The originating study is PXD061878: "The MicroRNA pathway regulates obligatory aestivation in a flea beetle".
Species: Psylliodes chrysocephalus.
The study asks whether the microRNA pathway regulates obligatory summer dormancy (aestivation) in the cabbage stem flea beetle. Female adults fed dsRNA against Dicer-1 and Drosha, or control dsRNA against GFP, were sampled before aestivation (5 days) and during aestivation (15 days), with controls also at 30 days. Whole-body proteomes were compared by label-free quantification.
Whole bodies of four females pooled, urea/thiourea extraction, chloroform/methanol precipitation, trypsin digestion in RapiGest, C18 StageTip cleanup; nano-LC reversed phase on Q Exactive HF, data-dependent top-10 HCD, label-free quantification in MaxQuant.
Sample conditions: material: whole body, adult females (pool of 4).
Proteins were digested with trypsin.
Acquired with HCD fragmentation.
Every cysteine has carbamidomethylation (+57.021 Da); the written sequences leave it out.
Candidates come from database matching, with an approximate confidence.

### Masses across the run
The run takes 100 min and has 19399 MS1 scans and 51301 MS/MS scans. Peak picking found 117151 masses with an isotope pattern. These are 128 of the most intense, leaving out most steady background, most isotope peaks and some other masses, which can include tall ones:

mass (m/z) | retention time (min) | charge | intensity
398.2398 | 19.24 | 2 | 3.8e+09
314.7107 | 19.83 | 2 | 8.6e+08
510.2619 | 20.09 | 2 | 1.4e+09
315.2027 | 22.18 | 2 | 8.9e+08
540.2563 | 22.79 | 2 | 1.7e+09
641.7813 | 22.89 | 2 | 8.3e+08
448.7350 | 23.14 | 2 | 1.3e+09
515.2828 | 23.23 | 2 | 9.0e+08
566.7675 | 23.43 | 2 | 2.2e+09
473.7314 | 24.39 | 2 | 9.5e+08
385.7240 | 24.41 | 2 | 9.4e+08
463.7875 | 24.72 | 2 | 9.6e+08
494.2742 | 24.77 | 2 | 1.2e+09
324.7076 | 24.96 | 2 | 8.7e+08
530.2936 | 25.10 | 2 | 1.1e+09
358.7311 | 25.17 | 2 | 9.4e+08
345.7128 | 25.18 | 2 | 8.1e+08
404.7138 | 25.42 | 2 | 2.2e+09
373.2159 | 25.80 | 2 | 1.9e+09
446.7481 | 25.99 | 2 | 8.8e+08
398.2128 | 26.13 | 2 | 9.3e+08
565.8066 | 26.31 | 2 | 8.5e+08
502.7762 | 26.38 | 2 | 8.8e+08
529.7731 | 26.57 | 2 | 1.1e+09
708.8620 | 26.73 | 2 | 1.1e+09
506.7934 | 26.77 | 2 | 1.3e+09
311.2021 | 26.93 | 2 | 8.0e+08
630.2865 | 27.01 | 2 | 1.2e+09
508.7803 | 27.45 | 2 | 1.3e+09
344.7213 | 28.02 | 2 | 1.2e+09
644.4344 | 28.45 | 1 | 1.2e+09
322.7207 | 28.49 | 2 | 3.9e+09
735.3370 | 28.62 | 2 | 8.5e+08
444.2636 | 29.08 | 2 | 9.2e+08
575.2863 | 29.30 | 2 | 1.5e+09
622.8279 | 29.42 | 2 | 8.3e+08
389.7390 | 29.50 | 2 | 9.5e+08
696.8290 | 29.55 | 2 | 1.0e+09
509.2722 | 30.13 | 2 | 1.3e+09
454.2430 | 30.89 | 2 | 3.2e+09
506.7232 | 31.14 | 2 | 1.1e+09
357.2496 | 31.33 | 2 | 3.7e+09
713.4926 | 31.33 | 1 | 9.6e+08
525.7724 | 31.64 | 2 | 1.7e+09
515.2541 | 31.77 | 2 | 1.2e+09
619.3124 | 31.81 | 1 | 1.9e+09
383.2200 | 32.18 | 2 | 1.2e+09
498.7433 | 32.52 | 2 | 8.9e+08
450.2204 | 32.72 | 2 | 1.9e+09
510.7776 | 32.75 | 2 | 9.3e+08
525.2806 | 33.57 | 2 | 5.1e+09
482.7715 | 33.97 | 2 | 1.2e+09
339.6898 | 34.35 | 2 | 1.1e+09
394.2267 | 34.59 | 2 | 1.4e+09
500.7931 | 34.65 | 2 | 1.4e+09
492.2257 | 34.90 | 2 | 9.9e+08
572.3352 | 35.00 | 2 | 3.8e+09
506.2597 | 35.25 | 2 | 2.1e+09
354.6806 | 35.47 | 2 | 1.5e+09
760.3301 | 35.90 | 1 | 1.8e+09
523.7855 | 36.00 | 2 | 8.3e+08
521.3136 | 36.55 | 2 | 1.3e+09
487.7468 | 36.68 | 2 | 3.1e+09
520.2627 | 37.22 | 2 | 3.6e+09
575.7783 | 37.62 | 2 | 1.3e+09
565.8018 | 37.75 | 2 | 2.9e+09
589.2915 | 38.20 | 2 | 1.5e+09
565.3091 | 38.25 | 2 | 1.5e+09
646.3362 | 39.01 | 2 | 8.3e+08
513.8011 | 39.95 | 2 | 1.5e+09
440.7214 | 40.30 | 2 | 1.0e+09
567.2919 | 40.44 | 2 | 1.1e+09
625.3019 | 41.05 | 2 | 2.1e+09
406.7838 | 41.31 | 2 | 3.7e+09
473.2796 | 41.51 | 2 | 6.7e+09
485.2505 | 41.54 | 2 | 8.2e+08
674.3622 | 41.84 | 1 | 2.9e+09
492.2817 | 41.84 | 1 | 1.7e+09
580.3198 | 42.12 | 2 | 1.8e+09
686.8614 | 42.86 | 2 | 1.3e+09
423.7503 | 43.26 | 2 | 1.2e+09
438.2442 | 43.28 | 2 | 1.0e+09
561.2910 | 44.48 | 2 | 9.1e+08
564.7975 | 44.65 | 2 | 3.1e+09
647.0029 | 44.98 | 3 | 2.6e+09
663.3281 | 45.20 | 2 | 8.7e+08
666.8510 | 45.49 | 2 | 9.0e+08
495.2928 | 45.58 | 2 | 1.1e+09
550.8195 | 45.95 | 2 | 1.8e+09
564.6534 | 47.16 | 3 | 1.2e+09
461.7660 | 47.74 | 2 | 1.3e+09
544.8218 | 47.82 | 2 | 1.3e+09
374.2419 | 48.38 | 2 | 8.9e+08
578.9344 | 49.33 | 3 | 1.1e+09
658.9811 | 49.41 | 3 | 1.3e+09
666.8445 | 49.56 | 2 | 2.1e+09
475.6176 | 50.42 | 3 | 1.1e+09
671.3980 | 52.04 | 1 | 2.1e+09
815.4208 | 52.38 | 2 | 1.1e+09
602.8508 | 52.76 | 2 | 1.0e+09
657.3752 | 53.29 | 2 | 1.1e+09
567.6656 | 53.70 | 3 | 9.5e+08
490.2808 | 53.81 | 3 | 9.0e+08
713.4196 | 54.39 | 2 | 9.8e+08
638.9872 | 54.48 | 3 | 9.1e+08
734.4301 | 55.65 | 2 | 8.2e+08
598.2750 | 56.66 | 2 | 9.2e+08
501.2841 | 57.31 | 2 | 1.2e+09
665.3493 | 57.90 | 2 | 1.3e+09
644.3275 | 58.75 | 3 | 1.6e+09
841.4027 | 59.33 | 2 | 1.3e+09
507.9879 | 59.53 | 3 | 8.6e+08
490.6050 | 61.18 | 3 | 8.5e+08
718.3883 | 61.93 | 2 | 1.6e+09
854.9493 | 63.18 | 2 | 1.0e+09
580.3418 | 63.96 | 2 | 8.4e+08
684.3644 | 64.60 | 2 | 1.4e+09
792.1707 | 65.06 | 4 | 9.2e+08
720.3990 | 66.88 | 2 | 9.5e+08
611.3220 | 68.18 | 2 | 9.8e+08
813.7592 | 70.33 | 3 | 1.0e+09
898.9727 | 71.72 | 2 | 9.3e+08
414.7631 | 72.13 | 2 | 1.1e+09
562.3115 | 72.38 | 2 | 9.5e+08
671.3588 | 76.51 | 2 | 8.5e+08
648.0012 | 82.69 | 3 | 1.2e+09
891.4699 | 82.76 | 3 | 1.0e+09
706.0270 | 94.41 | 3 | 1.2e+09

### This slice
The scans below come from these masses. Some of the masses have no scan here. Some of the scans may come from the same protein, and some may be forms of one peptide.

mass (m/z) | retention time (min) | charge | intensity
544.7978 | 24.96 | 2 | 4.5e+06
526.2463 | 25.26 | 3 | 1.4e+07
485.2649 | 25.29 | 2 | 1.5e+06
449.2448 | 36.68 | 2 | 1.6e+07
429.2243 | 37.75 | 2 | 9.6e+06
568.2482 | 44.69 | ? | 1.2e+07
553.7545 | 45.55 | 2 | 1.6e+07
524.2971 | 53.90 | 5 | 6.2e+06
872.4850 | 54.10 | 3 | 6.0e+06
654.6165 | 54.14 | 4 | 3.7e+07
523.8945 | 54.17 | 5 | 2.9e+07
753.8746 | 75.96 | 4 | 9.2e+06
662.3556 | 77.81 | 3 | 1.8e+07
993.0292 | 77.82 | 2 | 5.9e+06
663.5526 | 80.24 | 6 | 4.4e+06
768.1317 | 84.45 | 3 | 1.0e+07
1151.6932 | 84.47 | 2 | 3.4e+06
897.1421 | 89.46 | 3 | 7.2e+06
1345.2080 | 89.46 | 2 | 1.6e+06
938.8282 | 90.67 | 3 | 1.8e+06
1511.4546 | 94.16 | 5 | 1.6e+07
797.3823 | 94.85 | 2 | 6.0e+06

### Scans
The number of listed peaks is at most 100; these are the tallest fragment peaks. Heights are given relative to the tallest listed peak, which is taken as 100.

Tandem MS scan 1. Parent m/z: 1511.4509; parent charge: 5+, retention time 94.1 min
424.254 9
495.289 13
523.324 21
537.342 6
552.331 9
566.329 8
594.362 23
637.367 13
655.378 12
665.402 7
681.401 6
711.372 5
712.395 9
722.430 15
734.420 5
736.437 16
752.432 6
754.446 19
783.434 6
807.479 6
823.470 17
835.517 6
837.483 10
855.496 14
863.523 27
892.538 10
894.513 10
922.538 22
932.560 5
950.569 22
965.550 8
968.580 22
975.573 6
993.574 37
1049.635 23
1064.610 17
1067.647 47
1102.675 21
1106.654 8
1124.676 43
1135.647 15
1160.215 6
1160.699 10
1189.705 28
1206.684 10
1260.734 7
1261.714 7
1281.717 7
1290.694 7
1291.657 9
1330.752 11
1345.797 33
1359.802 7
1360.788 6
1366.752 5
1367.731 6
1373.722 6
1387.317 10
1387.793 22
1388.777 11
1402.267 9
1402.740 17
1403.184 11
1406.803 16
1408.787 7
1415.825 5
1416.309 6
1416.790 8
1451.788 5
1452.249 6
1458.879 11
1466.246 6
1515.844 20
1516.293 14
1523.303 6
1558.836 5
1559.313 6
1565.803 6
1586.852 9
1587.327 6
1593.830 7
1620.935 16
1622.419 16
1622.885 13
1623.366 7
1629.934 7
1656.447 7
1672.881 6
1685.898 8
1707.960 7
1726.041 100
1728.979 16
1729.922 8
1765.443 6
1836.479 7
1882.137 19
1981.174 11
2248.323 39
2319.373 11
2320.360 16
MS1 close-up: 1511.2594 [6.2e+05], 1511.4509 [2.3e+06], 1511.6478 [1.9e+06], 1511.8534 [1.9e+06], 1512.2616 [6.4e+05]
Call: no reliable match

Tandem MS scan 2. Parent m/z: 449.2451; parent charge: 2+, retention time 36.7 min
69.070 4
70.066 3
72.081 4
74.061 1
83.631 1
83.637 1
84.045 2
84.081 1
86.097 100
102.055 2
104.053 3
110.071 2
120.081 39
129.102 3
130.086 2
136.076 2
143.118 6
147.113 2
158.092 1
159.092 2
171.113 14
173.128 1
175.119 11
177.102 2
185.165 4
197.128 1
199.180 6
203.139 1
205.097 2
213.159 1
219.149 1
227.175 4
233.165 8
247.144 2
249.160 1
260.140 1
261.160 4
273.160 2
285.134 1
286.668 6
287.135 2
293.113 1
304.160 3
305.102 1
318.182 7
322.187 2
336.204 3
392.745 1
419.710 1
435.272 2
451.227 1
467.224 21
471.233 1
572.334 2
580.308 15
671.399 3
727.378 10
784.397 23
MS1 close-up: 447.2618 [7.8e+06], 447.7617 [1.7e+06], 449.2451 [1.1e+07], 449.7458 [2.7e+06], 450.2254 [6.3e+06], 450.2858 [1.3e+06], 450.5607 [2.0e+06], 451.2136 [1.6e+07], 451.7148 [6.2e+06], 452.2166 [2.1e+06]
Call: IGFLYER
Reliability: secure
Labelled peaks:
immonium E-H2O: 84.045
immonium L/I: 86.097
immonium E: 102.055
immonium F: 120.081
immonium Y: 136.076
a2: 143.118
y1-NH3: 158.092
b2: 171.113
y1: 175.119
internal GF-CO: 177.102
internal GF: 205.097
internal FL-CO: 233.165
internal FL: 261.160
y2-NH3: 287.135
internal YE: 293.113
y2: 304.160
b3: 318.182
y3: 467.224
y4: 580.308
y5: 727.378
y6: 784.397

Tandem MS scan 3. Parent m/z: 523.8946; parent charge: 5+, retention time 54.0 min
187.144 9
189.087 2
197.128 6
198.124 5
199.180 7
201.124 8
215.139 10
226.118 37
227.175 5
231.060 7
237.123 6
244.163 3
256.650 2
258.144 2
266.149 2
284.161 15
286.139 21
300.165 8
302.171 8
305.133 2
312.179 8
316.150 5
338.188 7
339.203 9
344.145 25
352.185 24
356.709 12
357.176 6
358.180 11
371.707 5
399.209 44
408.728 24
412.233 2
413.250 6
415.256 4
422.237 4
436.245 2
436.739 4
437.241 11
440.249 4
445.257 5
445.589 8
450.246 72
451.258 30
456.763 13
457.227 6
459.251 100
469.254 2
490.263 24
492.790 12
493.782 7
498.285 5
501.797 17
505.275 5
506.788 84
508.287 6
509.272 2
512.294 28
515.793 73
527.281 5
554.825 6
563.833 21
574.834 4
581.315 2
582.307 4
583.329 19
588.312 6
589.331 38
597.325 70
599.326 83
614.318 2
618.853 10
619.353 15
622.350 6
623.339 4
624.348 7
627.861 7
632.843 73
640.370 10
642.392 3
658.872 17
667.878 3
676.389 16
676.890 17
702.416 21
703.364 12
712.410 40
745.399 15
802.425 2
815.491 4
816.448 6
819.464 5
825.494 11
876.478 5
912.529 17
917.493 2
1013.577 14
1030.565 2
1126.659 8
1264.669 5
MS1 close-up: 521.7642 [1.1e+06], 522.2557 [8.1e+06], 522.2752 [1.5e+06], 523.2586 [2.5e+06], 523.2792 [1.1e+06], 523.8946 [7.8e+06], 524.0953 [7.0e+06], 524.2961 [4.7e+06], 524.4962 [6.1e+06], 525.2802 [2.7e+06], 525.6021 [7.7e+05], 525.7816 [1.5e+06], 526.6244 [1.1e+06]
Call: RPQSPHLTIYAPQLTSLLSISHR
Reliability: secure
Labelled peaks:
internal LT-CO: 187.144
internal TS: 189.087
internal LT-H2O: 197.128
internal PQ-CO: 198.124
internal LL-CO: 199.180
internal SL: 201.124
internal LT: 215.139
internal PQ: 226.118
internal LL: 227.175
y4²⁺: 256.650
internal LTS-H2O: 284.161
y5²⁺: 300.165
internal LTS: 302.171
y2: 312.179
internal PQL: 339.203
b6²⁺: 352.185
y6²⁺: 356.709
y3: 399.209
b7²⁺: 408.728
y7²⁺: 413.250
internal LTSL: 415.256
internal PQLT: 440.249
b8-H2O²⁺: 450.246
y12³⁺: 451.258
y8²⁺: 456.763
b8²⁺: 459.251
b4: 469.254
y9-H2O²⁺: 498.285
b9-H2O²⁺: 506.788
y4: 512.294
b9²⁺: 515.793
internal PQLTS: 527.281
y10-H2O²⁺: 554.825
y10²⁺: 563.833
y5-H2O: 581.315
b10²⁺: 597.325
y5: 599.326
y11-H2O²⁺: 618.853
y11-NH3²⁺: 619.353
y11²⁺: 627.861
b11²⁺: 632.843
internal PQLTSL: 640.370
y12-NH3²⁺: 667.878
y12²⁺: 676.389
y12²⁺+i: 676.890
b6: 703.364
y6: 712.410
b13²⁺: 745.399
b7: 816.448
y7: 825.494
y8: 912.529
b8: 917.493
y9: 1013.577
y10: 1126.659
b11: 1264.669

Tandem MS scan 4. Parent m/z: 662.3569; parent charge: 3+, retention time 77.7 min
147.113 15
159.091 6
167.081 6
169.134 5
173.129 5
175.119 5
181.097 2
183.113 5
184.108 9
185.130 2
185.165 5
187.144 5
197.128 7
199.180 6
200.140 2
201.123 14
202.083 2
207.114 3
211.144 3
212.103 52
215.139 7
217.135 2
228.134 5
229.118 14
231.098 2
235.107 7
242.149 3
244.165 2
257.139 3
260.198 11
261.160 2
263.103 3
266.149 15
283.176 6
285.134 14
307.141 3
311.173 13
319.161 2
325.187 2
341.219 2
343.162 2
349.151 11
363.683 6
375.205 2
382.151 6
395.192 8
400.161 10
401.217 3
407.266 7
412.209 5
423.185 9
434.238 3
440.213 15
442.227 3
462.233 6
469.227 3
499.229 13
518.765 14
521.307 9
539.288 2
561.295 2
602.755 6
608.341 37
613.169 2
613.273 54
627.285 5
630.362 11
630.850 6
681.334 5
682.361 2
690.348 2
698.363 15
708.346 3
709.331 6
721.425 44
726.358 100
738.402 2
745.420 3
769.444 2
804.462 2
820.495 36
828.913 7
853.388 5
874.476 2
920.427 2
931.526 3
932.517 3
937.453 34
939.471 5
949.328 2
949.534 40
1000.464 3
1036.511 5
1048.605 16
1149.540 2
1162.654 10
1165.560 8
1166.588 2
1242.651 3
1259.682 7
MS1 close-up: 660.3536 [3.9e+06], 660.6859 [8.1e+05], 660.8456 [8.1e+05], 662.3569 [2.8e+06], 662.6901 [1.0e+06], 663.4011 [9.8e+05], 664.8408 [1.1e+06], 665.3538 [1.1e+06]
Call: HFDVNLPNVEVISNFLK
Reliability: secure
Labelled peaks:
y1: 147.113
internal IS-CO: 173.129
internal IS-H2O: 183.113
internal PN-CO: 184.108
internal NL-CO: 200.140
internal IS: 201.123
internal SN: 202.083
internal LP: 211.144
internal PN: 212.103
internal NL: 228.134
internal VE: 229.118
internal FD-CO: 235.107
a2: 257.139
y2: 260.198
y4²⁺: 261.160
internal FD: 263.103
b2: 285.134
b5²⁺: 307.141
internal PNV: 311.173
internal NLP: 325.187
internal NVE: 343.162
internal SNF: 349.151
b6²⁺: 363.683
internal NFL: 375.205
b3-H2O: 382.151
b3: 400.161
y3: 407.266
b7²⁺: 412.209
internal PNVE: 440.213
internal DVNL: 442.227
internal ISNF: 462.233
b8²⁺: 469.227
b4: 499.229
b9²⁺: 518.765
y4: 521.307
y5: 608.341
b5: 613.273
y11²⁺: 630.362
a6: 698.363
b6-H2O: 708.346
b6-NH3: 709.331
y6: 721.425
b6: 726.358
y7: 820.495
b8-NH3: 920.427
y8-H2O: 931.526
y8-NH3: 932.517
b8: 937.453
y8: 949.534
b9: 1036.511
y9: 1048.605
y10: 1162.654
b10: 1165.560

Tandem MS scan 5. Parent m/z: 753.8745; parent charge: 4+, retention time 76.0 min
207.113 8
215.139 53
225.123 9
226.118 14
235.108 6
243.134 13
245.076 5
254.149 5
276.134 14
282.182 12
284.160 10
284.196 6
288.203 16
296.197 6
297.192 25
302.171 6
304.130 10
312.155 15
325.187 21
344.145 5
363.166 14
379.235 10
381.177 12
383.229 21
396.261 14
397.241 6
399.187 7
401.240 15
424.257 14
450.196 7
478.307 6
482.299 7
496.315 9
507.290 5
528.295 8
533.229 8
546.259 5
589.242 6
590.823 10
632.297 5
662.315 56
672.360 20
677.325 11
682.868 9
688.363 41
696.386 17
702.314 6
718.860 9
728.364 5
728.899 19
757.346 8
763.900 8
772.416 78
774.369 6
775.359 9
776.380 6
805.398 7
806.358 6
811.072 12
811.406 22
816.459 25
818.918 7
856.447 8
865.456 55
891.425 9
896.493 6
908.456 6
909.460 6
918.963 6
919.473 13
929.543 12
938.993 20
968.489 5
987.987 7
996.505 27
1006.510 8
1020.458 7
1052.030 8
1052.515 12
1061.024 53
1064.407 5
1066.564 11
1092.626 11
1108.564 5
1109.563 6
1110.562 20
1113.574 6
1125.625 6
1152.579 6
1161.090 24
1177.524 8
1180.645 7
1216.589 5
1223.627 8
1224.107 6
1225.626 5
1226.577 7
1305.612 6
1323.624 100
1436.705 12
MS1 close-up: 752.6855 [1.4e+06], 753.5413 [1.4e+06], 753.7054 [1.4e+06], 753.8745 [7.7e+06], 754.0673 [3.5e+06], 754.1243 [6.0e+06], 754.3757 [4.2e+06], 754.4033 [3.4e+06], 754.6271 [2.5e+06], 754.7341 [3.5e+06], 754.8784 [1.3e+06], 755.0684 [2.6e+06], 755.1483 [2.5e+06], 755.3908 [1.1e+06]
Call: EISSFQTVEDFWSLYNHIKPSSELR
Reliability: secure
Labelled peaks:
internal SF-CO: 207.113
a2: 215.139
b2-H2O: 225.123
internal SF: 235.108
b2: 243.134
internal ED: 245.076
internal FQ: 276.134
y2: 288.203
a3: 302.171
b3-H2O: 312.155
internal VED: 344.145
internal SFQ: 363.166
b4-H2O: 399.187
internal SSFQ: 450.196
b5-H2O: 546.259
y10²⁺: 590.823
y11²⁺: 672.360
y6: 688.363
y12²⁺: 728.899
y13-NH3²⁺: 763.900
y13²⁺: 772.416
b7-H2O: 775.359
y7: 816.459
y14-H2O²⁺: 856.447
y14²⁺: 865.456
y8: 929.543
y15²⁺: 938.993
y16-NH3²⁺: 987.987
y16²⁺: 996.505
y17-NH3²⁺: 1052.515
y17²⁺: 1061.024
y18²⁺: 1110.562
y19-NH3²⁺: 1152.579
y19²⁺: 1161.090
y10: 1180.645
y20-NH3²⁺: 1216.589

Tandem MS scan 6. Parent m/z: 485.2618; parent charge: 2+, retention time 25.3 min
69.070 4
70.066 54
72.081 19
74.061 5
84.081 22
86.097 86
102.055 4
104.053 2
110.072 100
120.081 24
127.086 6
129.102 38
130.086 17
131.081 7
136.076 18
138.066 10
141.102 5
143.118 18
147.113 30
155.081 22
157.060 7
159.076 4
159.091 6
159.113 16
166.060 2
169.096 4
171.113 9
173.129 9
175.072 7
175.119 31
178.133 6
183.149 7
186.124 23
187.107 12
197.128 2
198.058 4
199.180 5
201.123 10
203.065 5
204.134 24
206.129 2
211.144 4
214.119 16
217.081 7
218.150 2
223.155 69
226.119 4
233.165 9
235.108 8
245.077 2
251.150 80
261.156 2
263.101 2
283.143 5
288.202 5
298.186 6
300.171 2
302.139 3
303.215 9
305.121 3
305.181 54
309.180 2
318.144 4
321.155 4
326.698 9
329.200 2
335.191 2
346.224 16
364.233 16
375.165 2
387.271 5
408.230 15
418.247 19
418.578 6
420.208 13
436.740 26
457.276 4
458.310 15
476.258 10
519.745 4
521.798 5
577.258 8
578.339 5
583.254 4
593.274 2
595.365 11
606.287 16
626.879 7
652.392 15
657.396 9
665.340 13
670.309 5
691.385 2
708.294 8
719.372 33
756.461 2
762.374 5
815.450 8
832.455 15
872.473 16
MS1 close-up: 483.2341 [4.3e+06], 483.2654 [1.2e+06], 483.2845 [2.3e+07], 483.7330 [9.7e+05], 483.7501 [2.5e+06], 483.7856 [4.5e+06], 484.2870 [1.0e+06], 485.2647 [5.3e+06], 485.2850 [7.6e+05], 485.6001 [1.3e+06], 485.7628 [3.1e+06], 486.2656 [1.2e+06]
Call: HLIWDTGK
Reliability: secure
Labelled peaks:
immonium T: 74.061
immonium K-NH3: 84.081
immonium L/I: 86.097
immonium H: 110.072
y1-H2O: 129.102
y1-NH3: 130.086
internal TG-CO: 131.081
y1: 147.113
internal TG: 159.076
immonium W: 159.091
y2-H2O: 186.124
y2-NH3: 187.107
y2: 204.134
internal DT: 217.081
a2: 223.155
b2: 251.150
internal IW: 300.171
y3: 305.181
b3-H2O: 346.224
b3: 364.233
y4: 420.208
precursor-H2O²⁺: 476.258
y5: 606.287
b5: 665.340
y6: 719.372
y7: 832.455

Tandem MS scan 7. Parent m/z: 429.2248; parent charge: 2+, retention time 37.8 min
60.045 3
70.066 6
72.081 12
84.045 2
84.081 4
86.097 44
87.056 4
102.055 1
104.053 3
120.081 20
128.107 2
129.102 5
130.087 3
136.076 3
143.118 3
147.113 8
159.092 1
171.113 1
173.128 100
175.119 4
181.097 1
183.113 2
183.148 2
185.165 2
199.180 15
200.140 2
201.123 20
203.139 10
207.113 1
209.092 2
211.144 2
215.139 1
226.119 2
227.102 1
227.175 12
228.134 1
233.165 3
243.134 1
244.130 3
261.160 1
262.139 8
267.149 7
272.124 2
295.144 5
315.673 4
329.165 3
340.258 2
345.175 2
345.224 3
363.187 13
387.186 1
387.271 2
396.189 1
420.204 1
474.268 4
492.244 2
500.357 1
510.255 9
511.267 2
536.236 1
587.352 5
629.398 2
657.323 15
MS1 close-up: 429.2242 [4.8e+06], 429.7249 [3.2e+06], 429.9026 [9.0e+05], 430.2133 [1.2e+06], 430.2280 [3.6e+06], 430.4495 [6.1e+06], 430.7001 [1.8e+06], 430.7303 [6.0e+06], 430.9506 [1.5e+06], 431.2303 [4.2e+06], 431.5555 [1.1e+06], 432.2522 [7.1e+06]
Call: SLFFTDK
Reliability: secure
Labelled peaks:
a1: 60.045
immonium K-NH3: 84.081
immonium L/I: 86.097
immonium F: 120.081
y1-H2O: 129.102
y1-NH3: 130.087
y1: 147.113
a2: 173.128
b2-H2O: 183.113
b2: 201.123
internal LF-CO: 233.165
y2-H2O: 244.130
internal LF: 261.160
y2: 262.139
internal FF-CO: 267.149
internal FF: 295.144
y5²⁺: 329.165
y3-H2O: 345.175
y3: 363.187
internal FFT: 396.189
y4-H2O: 492.244
y4: 510.255
y5: 657.323

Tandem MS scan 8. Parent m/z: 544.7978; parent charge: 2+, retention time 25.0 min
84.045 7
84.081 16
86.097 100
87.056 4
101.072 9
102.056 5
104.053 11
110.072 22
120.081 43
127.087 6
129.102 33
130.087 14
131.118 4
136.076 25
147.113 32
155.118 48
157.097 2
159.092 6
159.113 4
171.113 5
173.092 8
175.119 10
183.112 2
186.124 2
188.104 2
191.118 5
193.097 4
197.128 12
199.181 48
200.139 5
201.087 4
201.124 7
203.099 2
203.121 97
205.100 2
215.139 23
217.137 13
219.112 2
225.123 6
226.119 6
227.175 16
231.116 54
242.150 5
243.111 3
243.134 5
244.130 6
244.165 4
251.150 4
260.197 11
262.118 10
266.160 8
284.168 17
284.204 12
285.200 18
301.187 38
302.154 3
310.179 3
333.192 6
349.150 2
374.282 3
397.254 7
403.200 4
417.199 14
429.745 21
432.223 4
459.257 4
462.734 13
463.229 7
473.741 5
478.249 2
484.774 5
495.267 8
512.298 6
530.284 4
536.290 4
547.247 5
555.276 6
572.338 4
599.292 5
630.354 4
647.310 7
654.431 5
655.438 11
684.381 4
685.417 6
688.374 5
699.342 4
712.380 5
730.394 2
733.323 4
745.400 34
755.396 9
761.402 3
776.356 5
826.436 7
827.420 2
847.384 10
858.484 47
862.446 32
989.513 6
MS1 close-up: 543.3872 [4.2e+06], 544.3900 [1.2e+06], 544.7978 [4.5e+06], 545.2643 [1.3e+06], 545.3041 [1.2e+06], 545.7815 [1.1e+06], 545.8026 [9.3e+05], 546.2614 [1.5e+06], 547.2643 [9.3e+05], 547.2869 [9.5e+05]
Call: VMLGYQLHK
Reliability: secure
Labelled peaks:
immonium Q-NH3: 84.045
immonium K-NH3: 84.081
immonium L/I: 86.097
immonium Q: 101.072
immonium M: 104.053
immonium H: 110.072
y1-H2O: 129.102
y1-NH3: 130.087
immonium Y: 136.076
y1: 147.113
internal LG: 171.113
a2: 203.121
b2: 231.116
internal QL: 242.150
internal LH: 251.150
y2-H2O: 266.160
y2: 284.168
internal MLG: 302.154
internal GYQ: 349.150
y3: 397.254
y7²⁺: 429.745
b8-H2O²⁺: 462.734
b8-NH3²⁺: 463.229
y8²⁺: 495.267
precursor-NH3²⁺: 536.290
y5: 688.374
y6: 745.400
y7: 858.484
y8: 989.513

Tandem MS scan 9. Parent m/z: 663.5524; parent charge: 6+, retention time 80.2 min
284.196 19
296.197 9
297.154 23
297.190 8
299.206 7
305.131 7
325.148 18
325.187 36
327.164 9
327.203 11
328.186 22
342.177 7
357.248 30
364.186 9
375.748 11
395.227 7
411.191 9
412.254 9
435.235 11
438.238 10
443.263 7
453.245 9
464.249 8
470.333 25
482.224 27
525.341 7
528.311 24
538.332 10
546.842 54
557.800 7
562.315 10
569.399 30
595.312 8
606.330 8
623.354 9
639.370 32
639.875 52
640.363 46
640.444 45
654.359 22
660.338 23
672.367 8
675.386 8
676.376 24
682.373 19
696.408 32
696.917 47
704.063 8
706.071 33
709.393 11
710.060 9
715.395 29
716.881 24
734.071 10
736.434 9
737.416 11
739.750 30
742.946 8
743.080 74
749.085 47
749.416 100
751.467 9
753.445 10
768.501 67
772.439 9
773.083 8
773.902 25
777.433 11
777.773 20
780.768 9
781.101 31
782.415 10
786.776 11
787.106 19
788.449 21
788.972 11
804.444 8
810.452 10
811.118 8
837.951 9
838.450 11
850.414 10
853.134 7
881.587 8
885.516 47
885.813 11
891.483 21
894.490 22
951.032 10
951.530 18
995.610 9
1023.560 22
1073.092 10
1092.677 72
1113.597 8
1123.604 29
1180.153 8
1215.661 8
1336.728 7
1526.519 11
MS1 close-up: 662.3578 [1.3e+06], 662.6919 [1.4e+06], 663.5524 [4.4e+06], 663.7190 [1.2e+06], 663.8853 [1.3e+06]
Call: unknown

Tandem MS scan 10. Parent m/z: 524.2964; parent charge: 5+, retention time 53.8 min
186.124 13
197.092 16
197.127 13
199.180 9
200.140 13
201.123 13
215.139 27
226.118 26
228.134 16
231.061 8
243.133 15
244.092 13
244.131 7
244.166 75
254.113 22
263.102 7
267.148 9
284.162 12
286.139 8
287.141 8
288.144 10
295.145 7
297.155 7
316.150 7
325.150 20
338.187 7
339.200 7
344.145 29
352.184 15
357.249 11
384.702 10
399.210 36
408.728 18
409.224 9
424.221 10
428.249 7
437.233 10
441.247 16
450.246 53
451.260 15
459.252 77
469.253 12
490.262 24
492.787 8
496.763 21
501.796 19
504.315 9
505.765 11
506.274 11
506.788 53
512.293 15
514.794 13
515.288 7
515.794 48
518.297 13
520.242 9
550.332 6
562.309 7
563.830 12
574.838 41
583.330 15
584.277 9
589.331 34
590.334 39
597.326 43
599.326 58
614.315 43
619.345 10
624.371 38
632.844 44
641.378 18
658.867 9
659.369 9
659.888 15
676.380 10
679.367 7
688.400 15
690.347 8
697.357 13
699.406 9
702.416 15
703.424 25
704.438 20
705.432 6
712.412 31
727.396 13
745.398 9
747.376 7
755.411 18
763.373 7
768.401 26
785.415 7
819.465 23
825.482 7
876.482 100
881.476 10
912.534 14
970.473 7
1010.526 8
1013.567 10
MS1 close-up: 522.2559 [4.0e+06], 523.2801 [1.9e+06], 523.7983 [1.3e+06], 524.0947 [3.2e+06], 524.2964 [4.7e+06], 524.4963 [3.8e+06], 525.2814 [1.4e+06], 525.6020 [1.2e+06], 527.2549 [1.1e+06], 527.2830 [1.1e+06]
Call: RPQSPHLTIYAPQLTSLLSISHR via the M+2 peak
Reliability: secure
Labelled peaks:
internal APQ: 297.155
internal PQL: 339.200
b6²⁺: 352.184
y3: 399.210
b7²⁺: 408.728
b8-H2O²⁺: 450.246
y12³⁺: 451.260
b8²⁺: 459.252
b4: 469.253
b9-H2O²⁺: 506.788
y4: 512.293
b9²⁺: 515.794
y10²⁺: 563.830
b10²⁺: 597.326
y5: 599.326
y11-NH3²⁺: 619.345
b11²⁺: 632.844
y12²⁺: 676.380
y6: 712.412
b13²⁺: 745.398
y7: 825.482
y8: 912.534
y9: 1013.567

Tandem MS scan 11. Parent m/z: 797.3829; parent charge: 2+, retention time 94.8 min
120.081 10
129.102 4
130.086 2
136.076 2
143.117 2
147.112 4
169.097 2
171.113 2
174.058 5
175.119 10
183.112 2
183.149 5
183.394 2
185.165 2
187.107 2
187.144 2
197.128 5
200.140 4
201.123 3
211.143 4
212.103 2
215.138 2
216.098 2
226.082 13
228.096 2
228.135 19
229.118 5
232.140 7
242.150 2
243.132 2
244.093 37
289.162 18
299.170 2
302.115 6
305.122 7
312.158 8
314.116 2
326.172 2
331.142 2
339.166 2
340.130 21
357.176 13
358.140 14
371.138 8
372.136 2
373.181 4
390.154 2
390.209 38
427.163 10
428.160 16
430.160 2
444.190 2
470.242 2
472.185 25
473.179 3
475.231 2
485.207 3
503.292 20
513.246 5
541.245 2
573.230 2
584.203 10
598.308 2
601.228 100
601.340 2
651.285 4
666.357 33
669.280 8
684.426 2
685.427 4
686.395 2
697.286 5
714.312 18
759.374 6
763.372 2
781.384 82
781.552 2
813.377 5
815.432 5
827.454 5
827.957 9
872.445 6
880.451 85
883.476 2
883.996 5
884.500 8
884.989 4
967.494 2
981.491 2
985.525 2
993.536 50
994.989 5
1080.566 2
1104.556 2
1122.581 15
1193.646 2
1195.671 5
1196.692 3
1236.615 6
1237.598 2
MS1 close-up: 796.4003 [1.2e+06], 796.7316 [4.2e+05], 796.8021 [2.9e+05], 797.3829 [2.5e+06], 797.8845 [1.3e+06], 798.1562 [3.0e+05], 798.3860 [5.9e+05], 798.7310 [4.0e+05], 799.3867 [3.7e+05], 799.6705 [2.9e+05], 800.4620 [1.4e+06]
Call: unknown

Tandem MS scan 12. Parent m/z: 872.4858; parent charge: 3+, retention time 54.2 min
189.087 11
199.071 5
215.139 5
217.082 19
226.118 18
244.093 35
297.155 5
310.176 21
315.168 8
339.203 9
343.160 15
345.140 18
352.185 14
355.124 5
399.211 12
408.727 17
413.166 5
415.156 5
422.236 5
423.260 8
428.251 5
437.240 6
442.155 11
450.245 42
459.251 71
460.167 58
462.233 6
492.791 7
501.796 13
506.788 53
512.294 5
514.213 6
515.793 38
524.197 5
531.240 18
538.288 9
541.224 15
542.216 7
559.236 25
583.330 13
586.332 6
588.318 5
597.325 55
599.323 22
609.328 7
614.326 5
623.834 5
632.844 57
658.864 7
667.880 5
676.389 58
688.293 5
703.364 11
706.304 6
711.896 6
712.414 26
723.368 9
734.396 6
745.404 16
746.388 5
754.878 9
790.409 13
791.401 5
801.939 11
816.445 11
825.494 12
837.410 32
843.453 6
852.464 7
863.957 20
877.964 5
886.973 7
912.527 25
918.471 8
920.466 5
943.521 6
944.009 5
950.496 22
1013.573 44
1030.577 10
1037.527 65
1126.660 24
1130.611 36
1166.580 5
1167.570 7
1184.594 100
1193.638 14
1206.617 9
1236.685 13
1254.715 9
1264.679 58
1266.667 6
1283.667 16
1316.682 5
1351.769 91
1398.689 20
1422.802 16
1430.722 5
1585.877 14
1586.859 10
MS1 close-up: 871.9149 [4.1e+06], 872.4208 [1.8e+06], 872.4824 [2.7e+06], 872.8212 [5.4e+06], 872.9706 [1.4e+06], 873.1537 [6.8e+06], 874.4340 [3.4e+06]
The same neutral mass as scan 3, in a different charge state and at about the same time. Shared peaks include scan 3's y4, y5, y6, y7, y8, y9, y10 and y12²⁺.
Call: RPQSPHLTIYAPQLTSLLSISHR
Reliability: secure
Labelled peaks:
internal TS: 189.087
internal LT: 215.139
internal PQ: 226.118
internal APQ: 297.155
internal PQL: 339.203
b6²⁺: 352.185
y3: 399.211
b7²⁺: 408.727
b8-H2O²⁺: 450.245
b8²⁺: 459.251
b9-H2O²⁺: 506.788
y4: 512.294
b9²⁺: 515.793
b10-H2O²⁺: 588.318
b10²⁺: 597.325
y5: 599.323
b11-H2O²⁺: 623.834
b11²⁺: 632.844
y12-NH3²⁺: 667.880
y12²⁺: 676.389
b6: 703.364
y6: 712.414
b13²⁺: 745.404
b14²⁺: 801.939
b7: 816.445
y7: 825.494
b15-H2O²⁺: 843.453
b15²⁺: 852.464
b16-H2O²⁺: 886.973
y8: 912.527
b17-H2O²⁺: 943.521
b17-NH3²⁺: 944.009
y9: 1013.573
b9: 1030.577
y10: 1126.660
b10: 1193.638
a11: 1236.685
y11: 1254.715
b11: 1264.679
y12: 1351.769
y13: 1422.802
y14: 1585.877
Probably co-isolated: LSLNWPIAHLHWEK (2+, m/z 872.47): b4 428.251, y3 462.233, b5 614.326, y9 1130.611, y10 1316.682

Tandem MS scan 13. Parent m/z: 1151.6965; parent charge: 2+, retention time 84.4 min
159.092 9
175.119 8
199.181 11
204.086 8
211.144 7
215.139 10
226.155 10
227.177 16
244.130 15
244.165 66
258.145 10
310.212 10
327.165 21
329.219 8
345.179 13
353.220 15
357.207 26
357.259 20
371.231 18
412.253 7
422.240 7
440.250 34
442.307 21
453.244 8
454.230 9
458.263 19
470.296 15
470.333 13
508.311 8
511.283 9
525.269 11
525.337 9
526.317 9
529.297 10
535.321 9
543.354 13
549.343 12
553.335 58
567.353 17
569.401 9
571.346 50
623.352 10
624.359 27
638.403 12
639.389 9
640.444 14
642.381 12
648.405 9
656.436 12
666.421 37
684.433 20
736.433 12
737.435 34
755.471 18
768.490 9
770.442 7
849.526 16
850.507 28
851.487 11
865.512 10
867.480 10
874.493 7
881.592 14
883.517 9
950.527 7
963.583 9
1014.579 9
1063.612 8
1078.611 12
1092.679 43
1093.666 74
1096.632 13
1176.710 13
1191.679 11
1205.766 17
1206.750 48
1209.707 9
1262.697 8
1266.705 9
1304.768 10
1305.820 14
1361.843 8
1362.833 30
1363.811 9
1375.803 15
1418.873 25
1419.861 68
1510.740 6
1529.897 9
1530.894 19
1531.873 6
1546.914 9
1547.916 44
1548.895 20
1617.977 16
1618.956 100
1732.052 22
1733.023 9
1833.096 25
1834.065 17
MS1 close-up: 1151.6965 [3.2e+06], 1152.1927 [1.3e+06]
Call: LLSGVTIAQGGVLPN(deam)IQAVLLPK
Reliability: secure
Labelled peaks:
a2: 199.181
internal LP: 211.144
internal TI: 215.139
y2-H2O: 226.155
b2: 227.177
internal SGV: 244.130
y2: 244.165
internal LSG: 258.145
internal VLP: 310.212
internal SGVT: 345.179
b4-H2O: 353.220
b4: 371.231
a5: 442.307
internal PN(deam)IQ: 454.230
b5: 470.296
y4: 470.333
internal PN(deam)IQA: 525.269
a6: 543.354
b6-H2O: 553.335
y5: 569.401
b6: 571.346
y6: 640.444
a7: 656.436
b7-H2O: 666.421
b7: 684.433
b8: 755.471
y7: 768.490
b9-H2O: 865.512
y8: 881.592
b9: 883.517
b12-H2O: 1078.611
y10: 1093.666
b12: 1096.632
y11: 1206.750
b13: 1209.707
y12: 1305.820
y13: 1362.833
y14: 1419.861
y15-NH3: 1530.894
y15: 1547.916
y16: 1618.956
y17: 1732.052
y18: 1833.096

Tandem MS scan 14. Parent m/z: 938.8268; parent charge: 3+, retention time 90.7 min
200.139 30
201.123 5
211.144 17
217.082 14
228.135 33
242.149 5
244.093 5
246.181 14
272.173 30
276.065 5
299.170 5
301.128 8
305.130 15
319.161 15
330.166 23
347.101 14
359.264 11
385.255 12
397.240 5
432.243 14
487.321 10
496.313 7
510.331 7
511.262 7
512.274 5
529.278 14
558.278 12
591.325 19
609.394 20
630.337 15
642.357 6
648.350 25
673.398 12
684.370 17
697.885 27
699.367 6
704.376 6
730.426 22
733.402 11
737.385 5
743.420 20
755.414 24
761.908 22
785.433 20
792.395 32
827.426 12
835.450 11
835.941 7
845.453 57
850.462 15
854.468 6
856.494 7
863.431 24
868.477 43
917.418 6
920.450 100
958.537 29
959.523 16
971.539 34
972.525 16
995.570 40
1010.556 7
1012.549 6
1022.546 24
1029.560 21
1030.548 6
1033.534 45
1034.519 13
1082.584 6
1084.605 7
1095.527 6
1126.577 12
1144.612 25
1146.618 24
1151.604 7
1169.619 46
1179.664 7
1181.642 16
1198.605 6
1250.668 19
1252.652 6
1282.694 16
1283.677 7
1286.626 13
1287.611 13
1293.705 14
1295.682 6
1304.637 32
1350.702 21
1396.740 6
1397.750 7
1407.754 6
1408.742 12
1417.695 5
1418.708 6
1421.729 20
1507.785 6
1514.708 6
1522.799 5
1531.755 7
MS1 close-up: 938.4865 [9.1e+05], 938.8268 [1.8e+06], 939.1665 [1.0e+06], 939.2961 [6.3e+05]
Call: VRPTVMTPIW(ox)N(-nh3)VAGFLLGAGTAMLGDK
Reliability: uncertain
Labelled peaks:
internal VAG: 228.135
internal LGA: 242.149
internal LGAG: 299.170
y3: 319.161
y4: 432.243
b7: 785.433
y8: 792.395
y9: 863.431
y10: 920.450
b9: 995.570
y11: 1033.534
b21-NH3²⁺: 1082.584
b22²⁺: 1126.577
y12: 1146.618
y13: 1293.705
y14: 1350.702
y15: 1421.729

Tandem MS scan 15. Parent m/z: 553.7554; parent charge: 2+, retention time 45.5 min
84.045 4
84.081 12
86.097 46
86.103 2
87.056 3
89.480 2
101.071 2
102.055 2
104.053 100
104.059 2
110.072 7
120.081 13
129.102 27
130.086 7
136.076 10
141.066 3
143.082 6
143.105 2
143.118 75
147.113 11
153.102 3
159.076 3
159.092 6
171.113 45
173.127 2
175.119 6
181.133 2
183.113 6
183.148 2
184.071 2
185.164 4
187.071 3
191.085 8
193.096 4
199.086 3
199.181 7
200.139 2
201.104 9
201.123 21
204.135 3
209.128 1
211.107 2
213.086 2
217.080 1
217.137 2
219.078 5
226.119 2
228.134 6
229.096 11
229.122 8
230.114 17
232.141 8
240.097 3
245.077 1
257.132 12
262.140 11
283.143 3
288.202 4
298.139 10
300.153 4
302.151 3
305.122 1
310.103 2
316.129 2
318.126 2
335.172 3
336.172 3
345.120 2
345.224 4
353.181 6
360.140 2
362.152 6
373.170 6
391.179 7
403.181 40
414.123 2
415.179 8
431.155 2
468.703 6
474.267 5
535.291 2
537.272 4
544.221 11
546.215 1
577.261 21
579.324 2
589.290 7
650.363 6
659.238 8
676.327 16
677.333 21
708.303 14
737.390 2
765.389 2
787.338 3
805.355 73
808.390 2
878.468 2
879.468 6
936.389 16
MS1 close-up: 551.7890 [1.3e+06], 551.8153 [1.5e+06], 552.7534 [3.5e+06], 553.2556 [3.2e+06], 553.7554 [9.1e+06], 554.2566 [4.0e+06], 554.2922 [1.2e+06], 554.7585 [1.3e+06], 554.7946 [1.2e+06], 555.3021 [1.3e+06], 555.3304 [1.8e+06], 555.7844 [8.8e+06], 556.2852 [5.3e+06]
Call: GIMPMWEDK
Reliability: secure
Labelled peaks:
immonium E-H2O: 84.045
immonium K-NH3: 84.081
immonium L/I: 86.097
immonium E: 102.055
immonium M: 104.053
y1-H2O: 129.102
y1-NH3: 130.086
a2: 143.118
y1: 147.113
b2-H2O: 153.102
immonium W: 159.092
b2: 171.113
internal ED-CO: 217.080
internal ED: 245.077
y2: 262.140
b3: 302.151
internal WE: 316.129
internal MW: 318.126
internal MPM: 360.140
y3-H2O: 373.170
y3: 391.179
y6²⁺: 403.181
internal PMW: 415.179
internal WED: 431.155
y7²⁺: 468.703
internal PMWE: 544.221
y4: 577.261
y5: 708.303
y6-H2O: 787.338
y6: 805.355
y7: 936.389

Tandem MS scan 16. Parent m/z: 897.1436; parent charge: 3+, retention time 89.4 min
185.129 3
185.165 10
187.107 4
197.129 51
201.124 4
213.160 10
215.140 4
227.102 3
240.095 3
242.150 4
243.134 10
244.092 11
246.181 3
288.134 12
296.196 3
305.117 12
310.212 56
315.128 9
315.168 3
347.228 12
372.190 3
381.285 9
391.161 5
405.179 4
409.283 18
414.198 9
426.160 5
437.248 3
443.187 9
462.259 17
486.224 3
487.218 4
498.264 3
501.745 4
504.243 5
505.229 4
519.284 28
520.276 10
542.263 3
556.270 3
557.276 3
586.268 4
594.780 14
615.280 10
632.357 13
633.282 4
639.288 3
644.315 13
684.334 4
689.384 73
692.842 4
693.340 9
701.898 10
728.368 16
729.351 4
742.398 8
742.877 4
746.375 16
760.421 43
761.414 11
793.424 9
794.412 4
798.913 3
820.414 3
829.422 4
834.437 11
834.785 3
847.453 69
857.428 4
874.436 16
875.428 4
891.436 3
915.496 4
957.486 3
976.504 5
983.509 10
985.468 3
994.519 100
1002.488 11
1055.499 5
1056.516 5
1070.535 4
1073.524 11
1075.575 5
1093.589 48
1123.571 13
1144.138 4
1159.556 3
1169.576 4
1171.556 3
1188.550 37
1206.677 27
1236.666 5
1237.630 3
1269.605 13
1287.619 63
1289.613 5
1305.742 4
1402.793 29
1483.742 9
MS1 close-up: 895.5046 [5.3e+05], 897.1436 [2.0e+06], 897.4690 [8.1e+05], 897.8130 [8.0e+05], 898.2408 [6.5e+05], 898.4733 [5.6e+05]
Call: ELFDQLQQADVPVLVFSAGLGDTVK
Reliability: secure
Labelled peaks:
internal VL-CO: 185.165
internal VP: 197.129
internal TV: 201.124
internal VL: 213.160
a2: 215.140
internal QL: 242.150
b2: 243.134
internal DQ: 244.092
y2: 246.181
internal VPV: 296.196
internal PVL: 310.212
internal QAD: 315.128
y3: 347.228
b3-H2O: 372.190
internal FDQ: 391.161
internal VPVL: 409.283
internal QADV: 414.198
internal QQAD: 443.187
y4: 462.259
b4-H2O: 487.218
internal QLQQ: 498.264
internal LFDQ: 504.243
b4: 505.229
y5: 519.284
b5-H2O: 615.280
y6: 632.357
b5: 633.282
y7: 689.384
y14²⁺: 701.898
b6-H2O: 728.368
b6-NH3: 729.351
b6: 746.375
y8: 760.421
y9: 847.453
b7: 874.436
y10-H2O: 976.504
b8-NH3: 985.468
y10: 994.519
b8: 1002.488
b9: 1073.524
y11-H2O: 1075.575
y11: 1093.589
b10: 1188.550
y12: 1206.677
b11-H2O: 1269.605
b11: 1287.619
y13: 1305.742
y14: 1402.793
b13: 1483.742

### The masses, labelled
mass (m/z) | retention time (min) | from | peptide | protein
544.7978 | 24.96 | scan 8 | VMLGYQLHK | eIF-4F 25 kDa subunit (A0A9P0GLV0)
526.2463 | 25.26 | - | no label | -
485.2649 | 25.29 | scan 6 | HLIWDTGK | Succinate dehydrogenase cytochrome b560 subunit, mitochondrial (A0A9P0D929)
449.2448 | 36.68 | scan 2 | IGFLYER | 5'-nucleotidase (A0A9P0CVD0)
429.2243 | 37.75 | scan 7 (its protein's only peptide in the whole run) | SLFFTDK | Thymidylate kinase (A0A9P0D4I4) (rests on one peptide)
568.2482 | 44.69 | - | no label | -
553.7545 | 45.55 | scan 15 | GIMPMWEDK | eIF-4F 25 kDa subunit (A0A9P0GLV0)
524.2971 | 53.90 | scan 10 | RPQSPHLTIYAPQLTSLLSISHR via the M+2 peak | Succinate dehydrogenase cytochrome b560 subunit, mitochondrial (A0A9P0D929)
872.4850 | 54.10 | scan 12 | RPQSPHLTIYAPQLTSLLSISHR | Succinate dehydrogenase cytochrome b560 subunit, mitochondrial (A0A9P0D929)
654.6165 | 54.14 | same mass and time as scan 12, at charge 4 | RPQSPHLTIYAPQLTSLLSISHR | Succinate dehydrogenase cytochrome b560 subunit, mitochondrial (A0A9P0D929)
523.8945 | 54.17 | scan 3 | RPQSPHLTIYAPQLTSLLSISHR | Succinate dehydrogenase cytochrome b560 subunit, mitochondrial (A0A9P0D929)
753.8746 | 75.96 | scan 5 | EISSFQTVEDFWSLYNHIKPSSELR | eIF-4F 25 kDa subunit (A0A9P0GLV0)
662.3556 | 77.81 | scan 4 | HFDVNLPNVEVISNFLK | 5'-nucleotidase (A0A9P0CVD0)
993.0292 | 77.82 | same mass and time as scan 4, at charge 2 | HFDVNLPNVEVISNFLK | 5'-nucleotidase (A0A9P0CVD0)
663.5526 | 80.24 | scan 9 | no label | -
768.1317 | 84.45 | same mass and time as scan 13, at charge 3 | LLSGVTIAQGGVLPN(deam)IQAVLLPK | Histone H2A (A0A9P0CZ01)
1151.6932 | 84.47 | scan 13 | LLSGVTIAQGGVLPN(deam)IQAVLLPK | Histone H2A (A0A9P0CZ01)
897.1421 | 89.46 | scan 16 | ELFDQLQQADVPVLVFSAGLGDTVK | 5'-nucleotidase (A0A9P0CVD0)
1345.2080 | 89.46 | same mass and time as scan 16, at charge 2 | ELFDQLQQADVPVLVFSAGLGDTVK | 5'-nucleotidase (A0A9P0CVD0)
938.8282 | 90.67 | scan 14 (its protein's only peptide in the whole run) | VRPTVMTPIW(ox)N(-nh3)VAGFLLGAGTAMLGDK (only a guess) | coq7, if the peptide is right (rests on one peptide)
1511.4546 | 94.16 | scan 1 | no label | -
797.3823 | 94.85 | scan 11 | no label | -

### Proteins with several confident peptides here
- Scans 2, 4 and 16: 3 peptides of 5'-nucleotidase (PSYICH_LOCUS6425, A0A9P0CVD0). These scans cover residues 172-196, 201-217 and 282-288 of its 332 residues.
- Scans 3, 6, 10 and 12: 2 peptides of Succinate dehydrogenase cytochrome b560 subunit, mitochondrial (PSYICH_LOCUS14747, A0A9P0D929). These scans cover residues 54-76 and 136-143 of its 171 residues.
- Scans 5, 8 and 15: 3 peptides of eIF-4F 25 kDa subunit (PSYICH_LOCUS13411, A0A9P0GLV0). These scans cover residues 56-80, 91-99 and 186-194 of its 210 residues.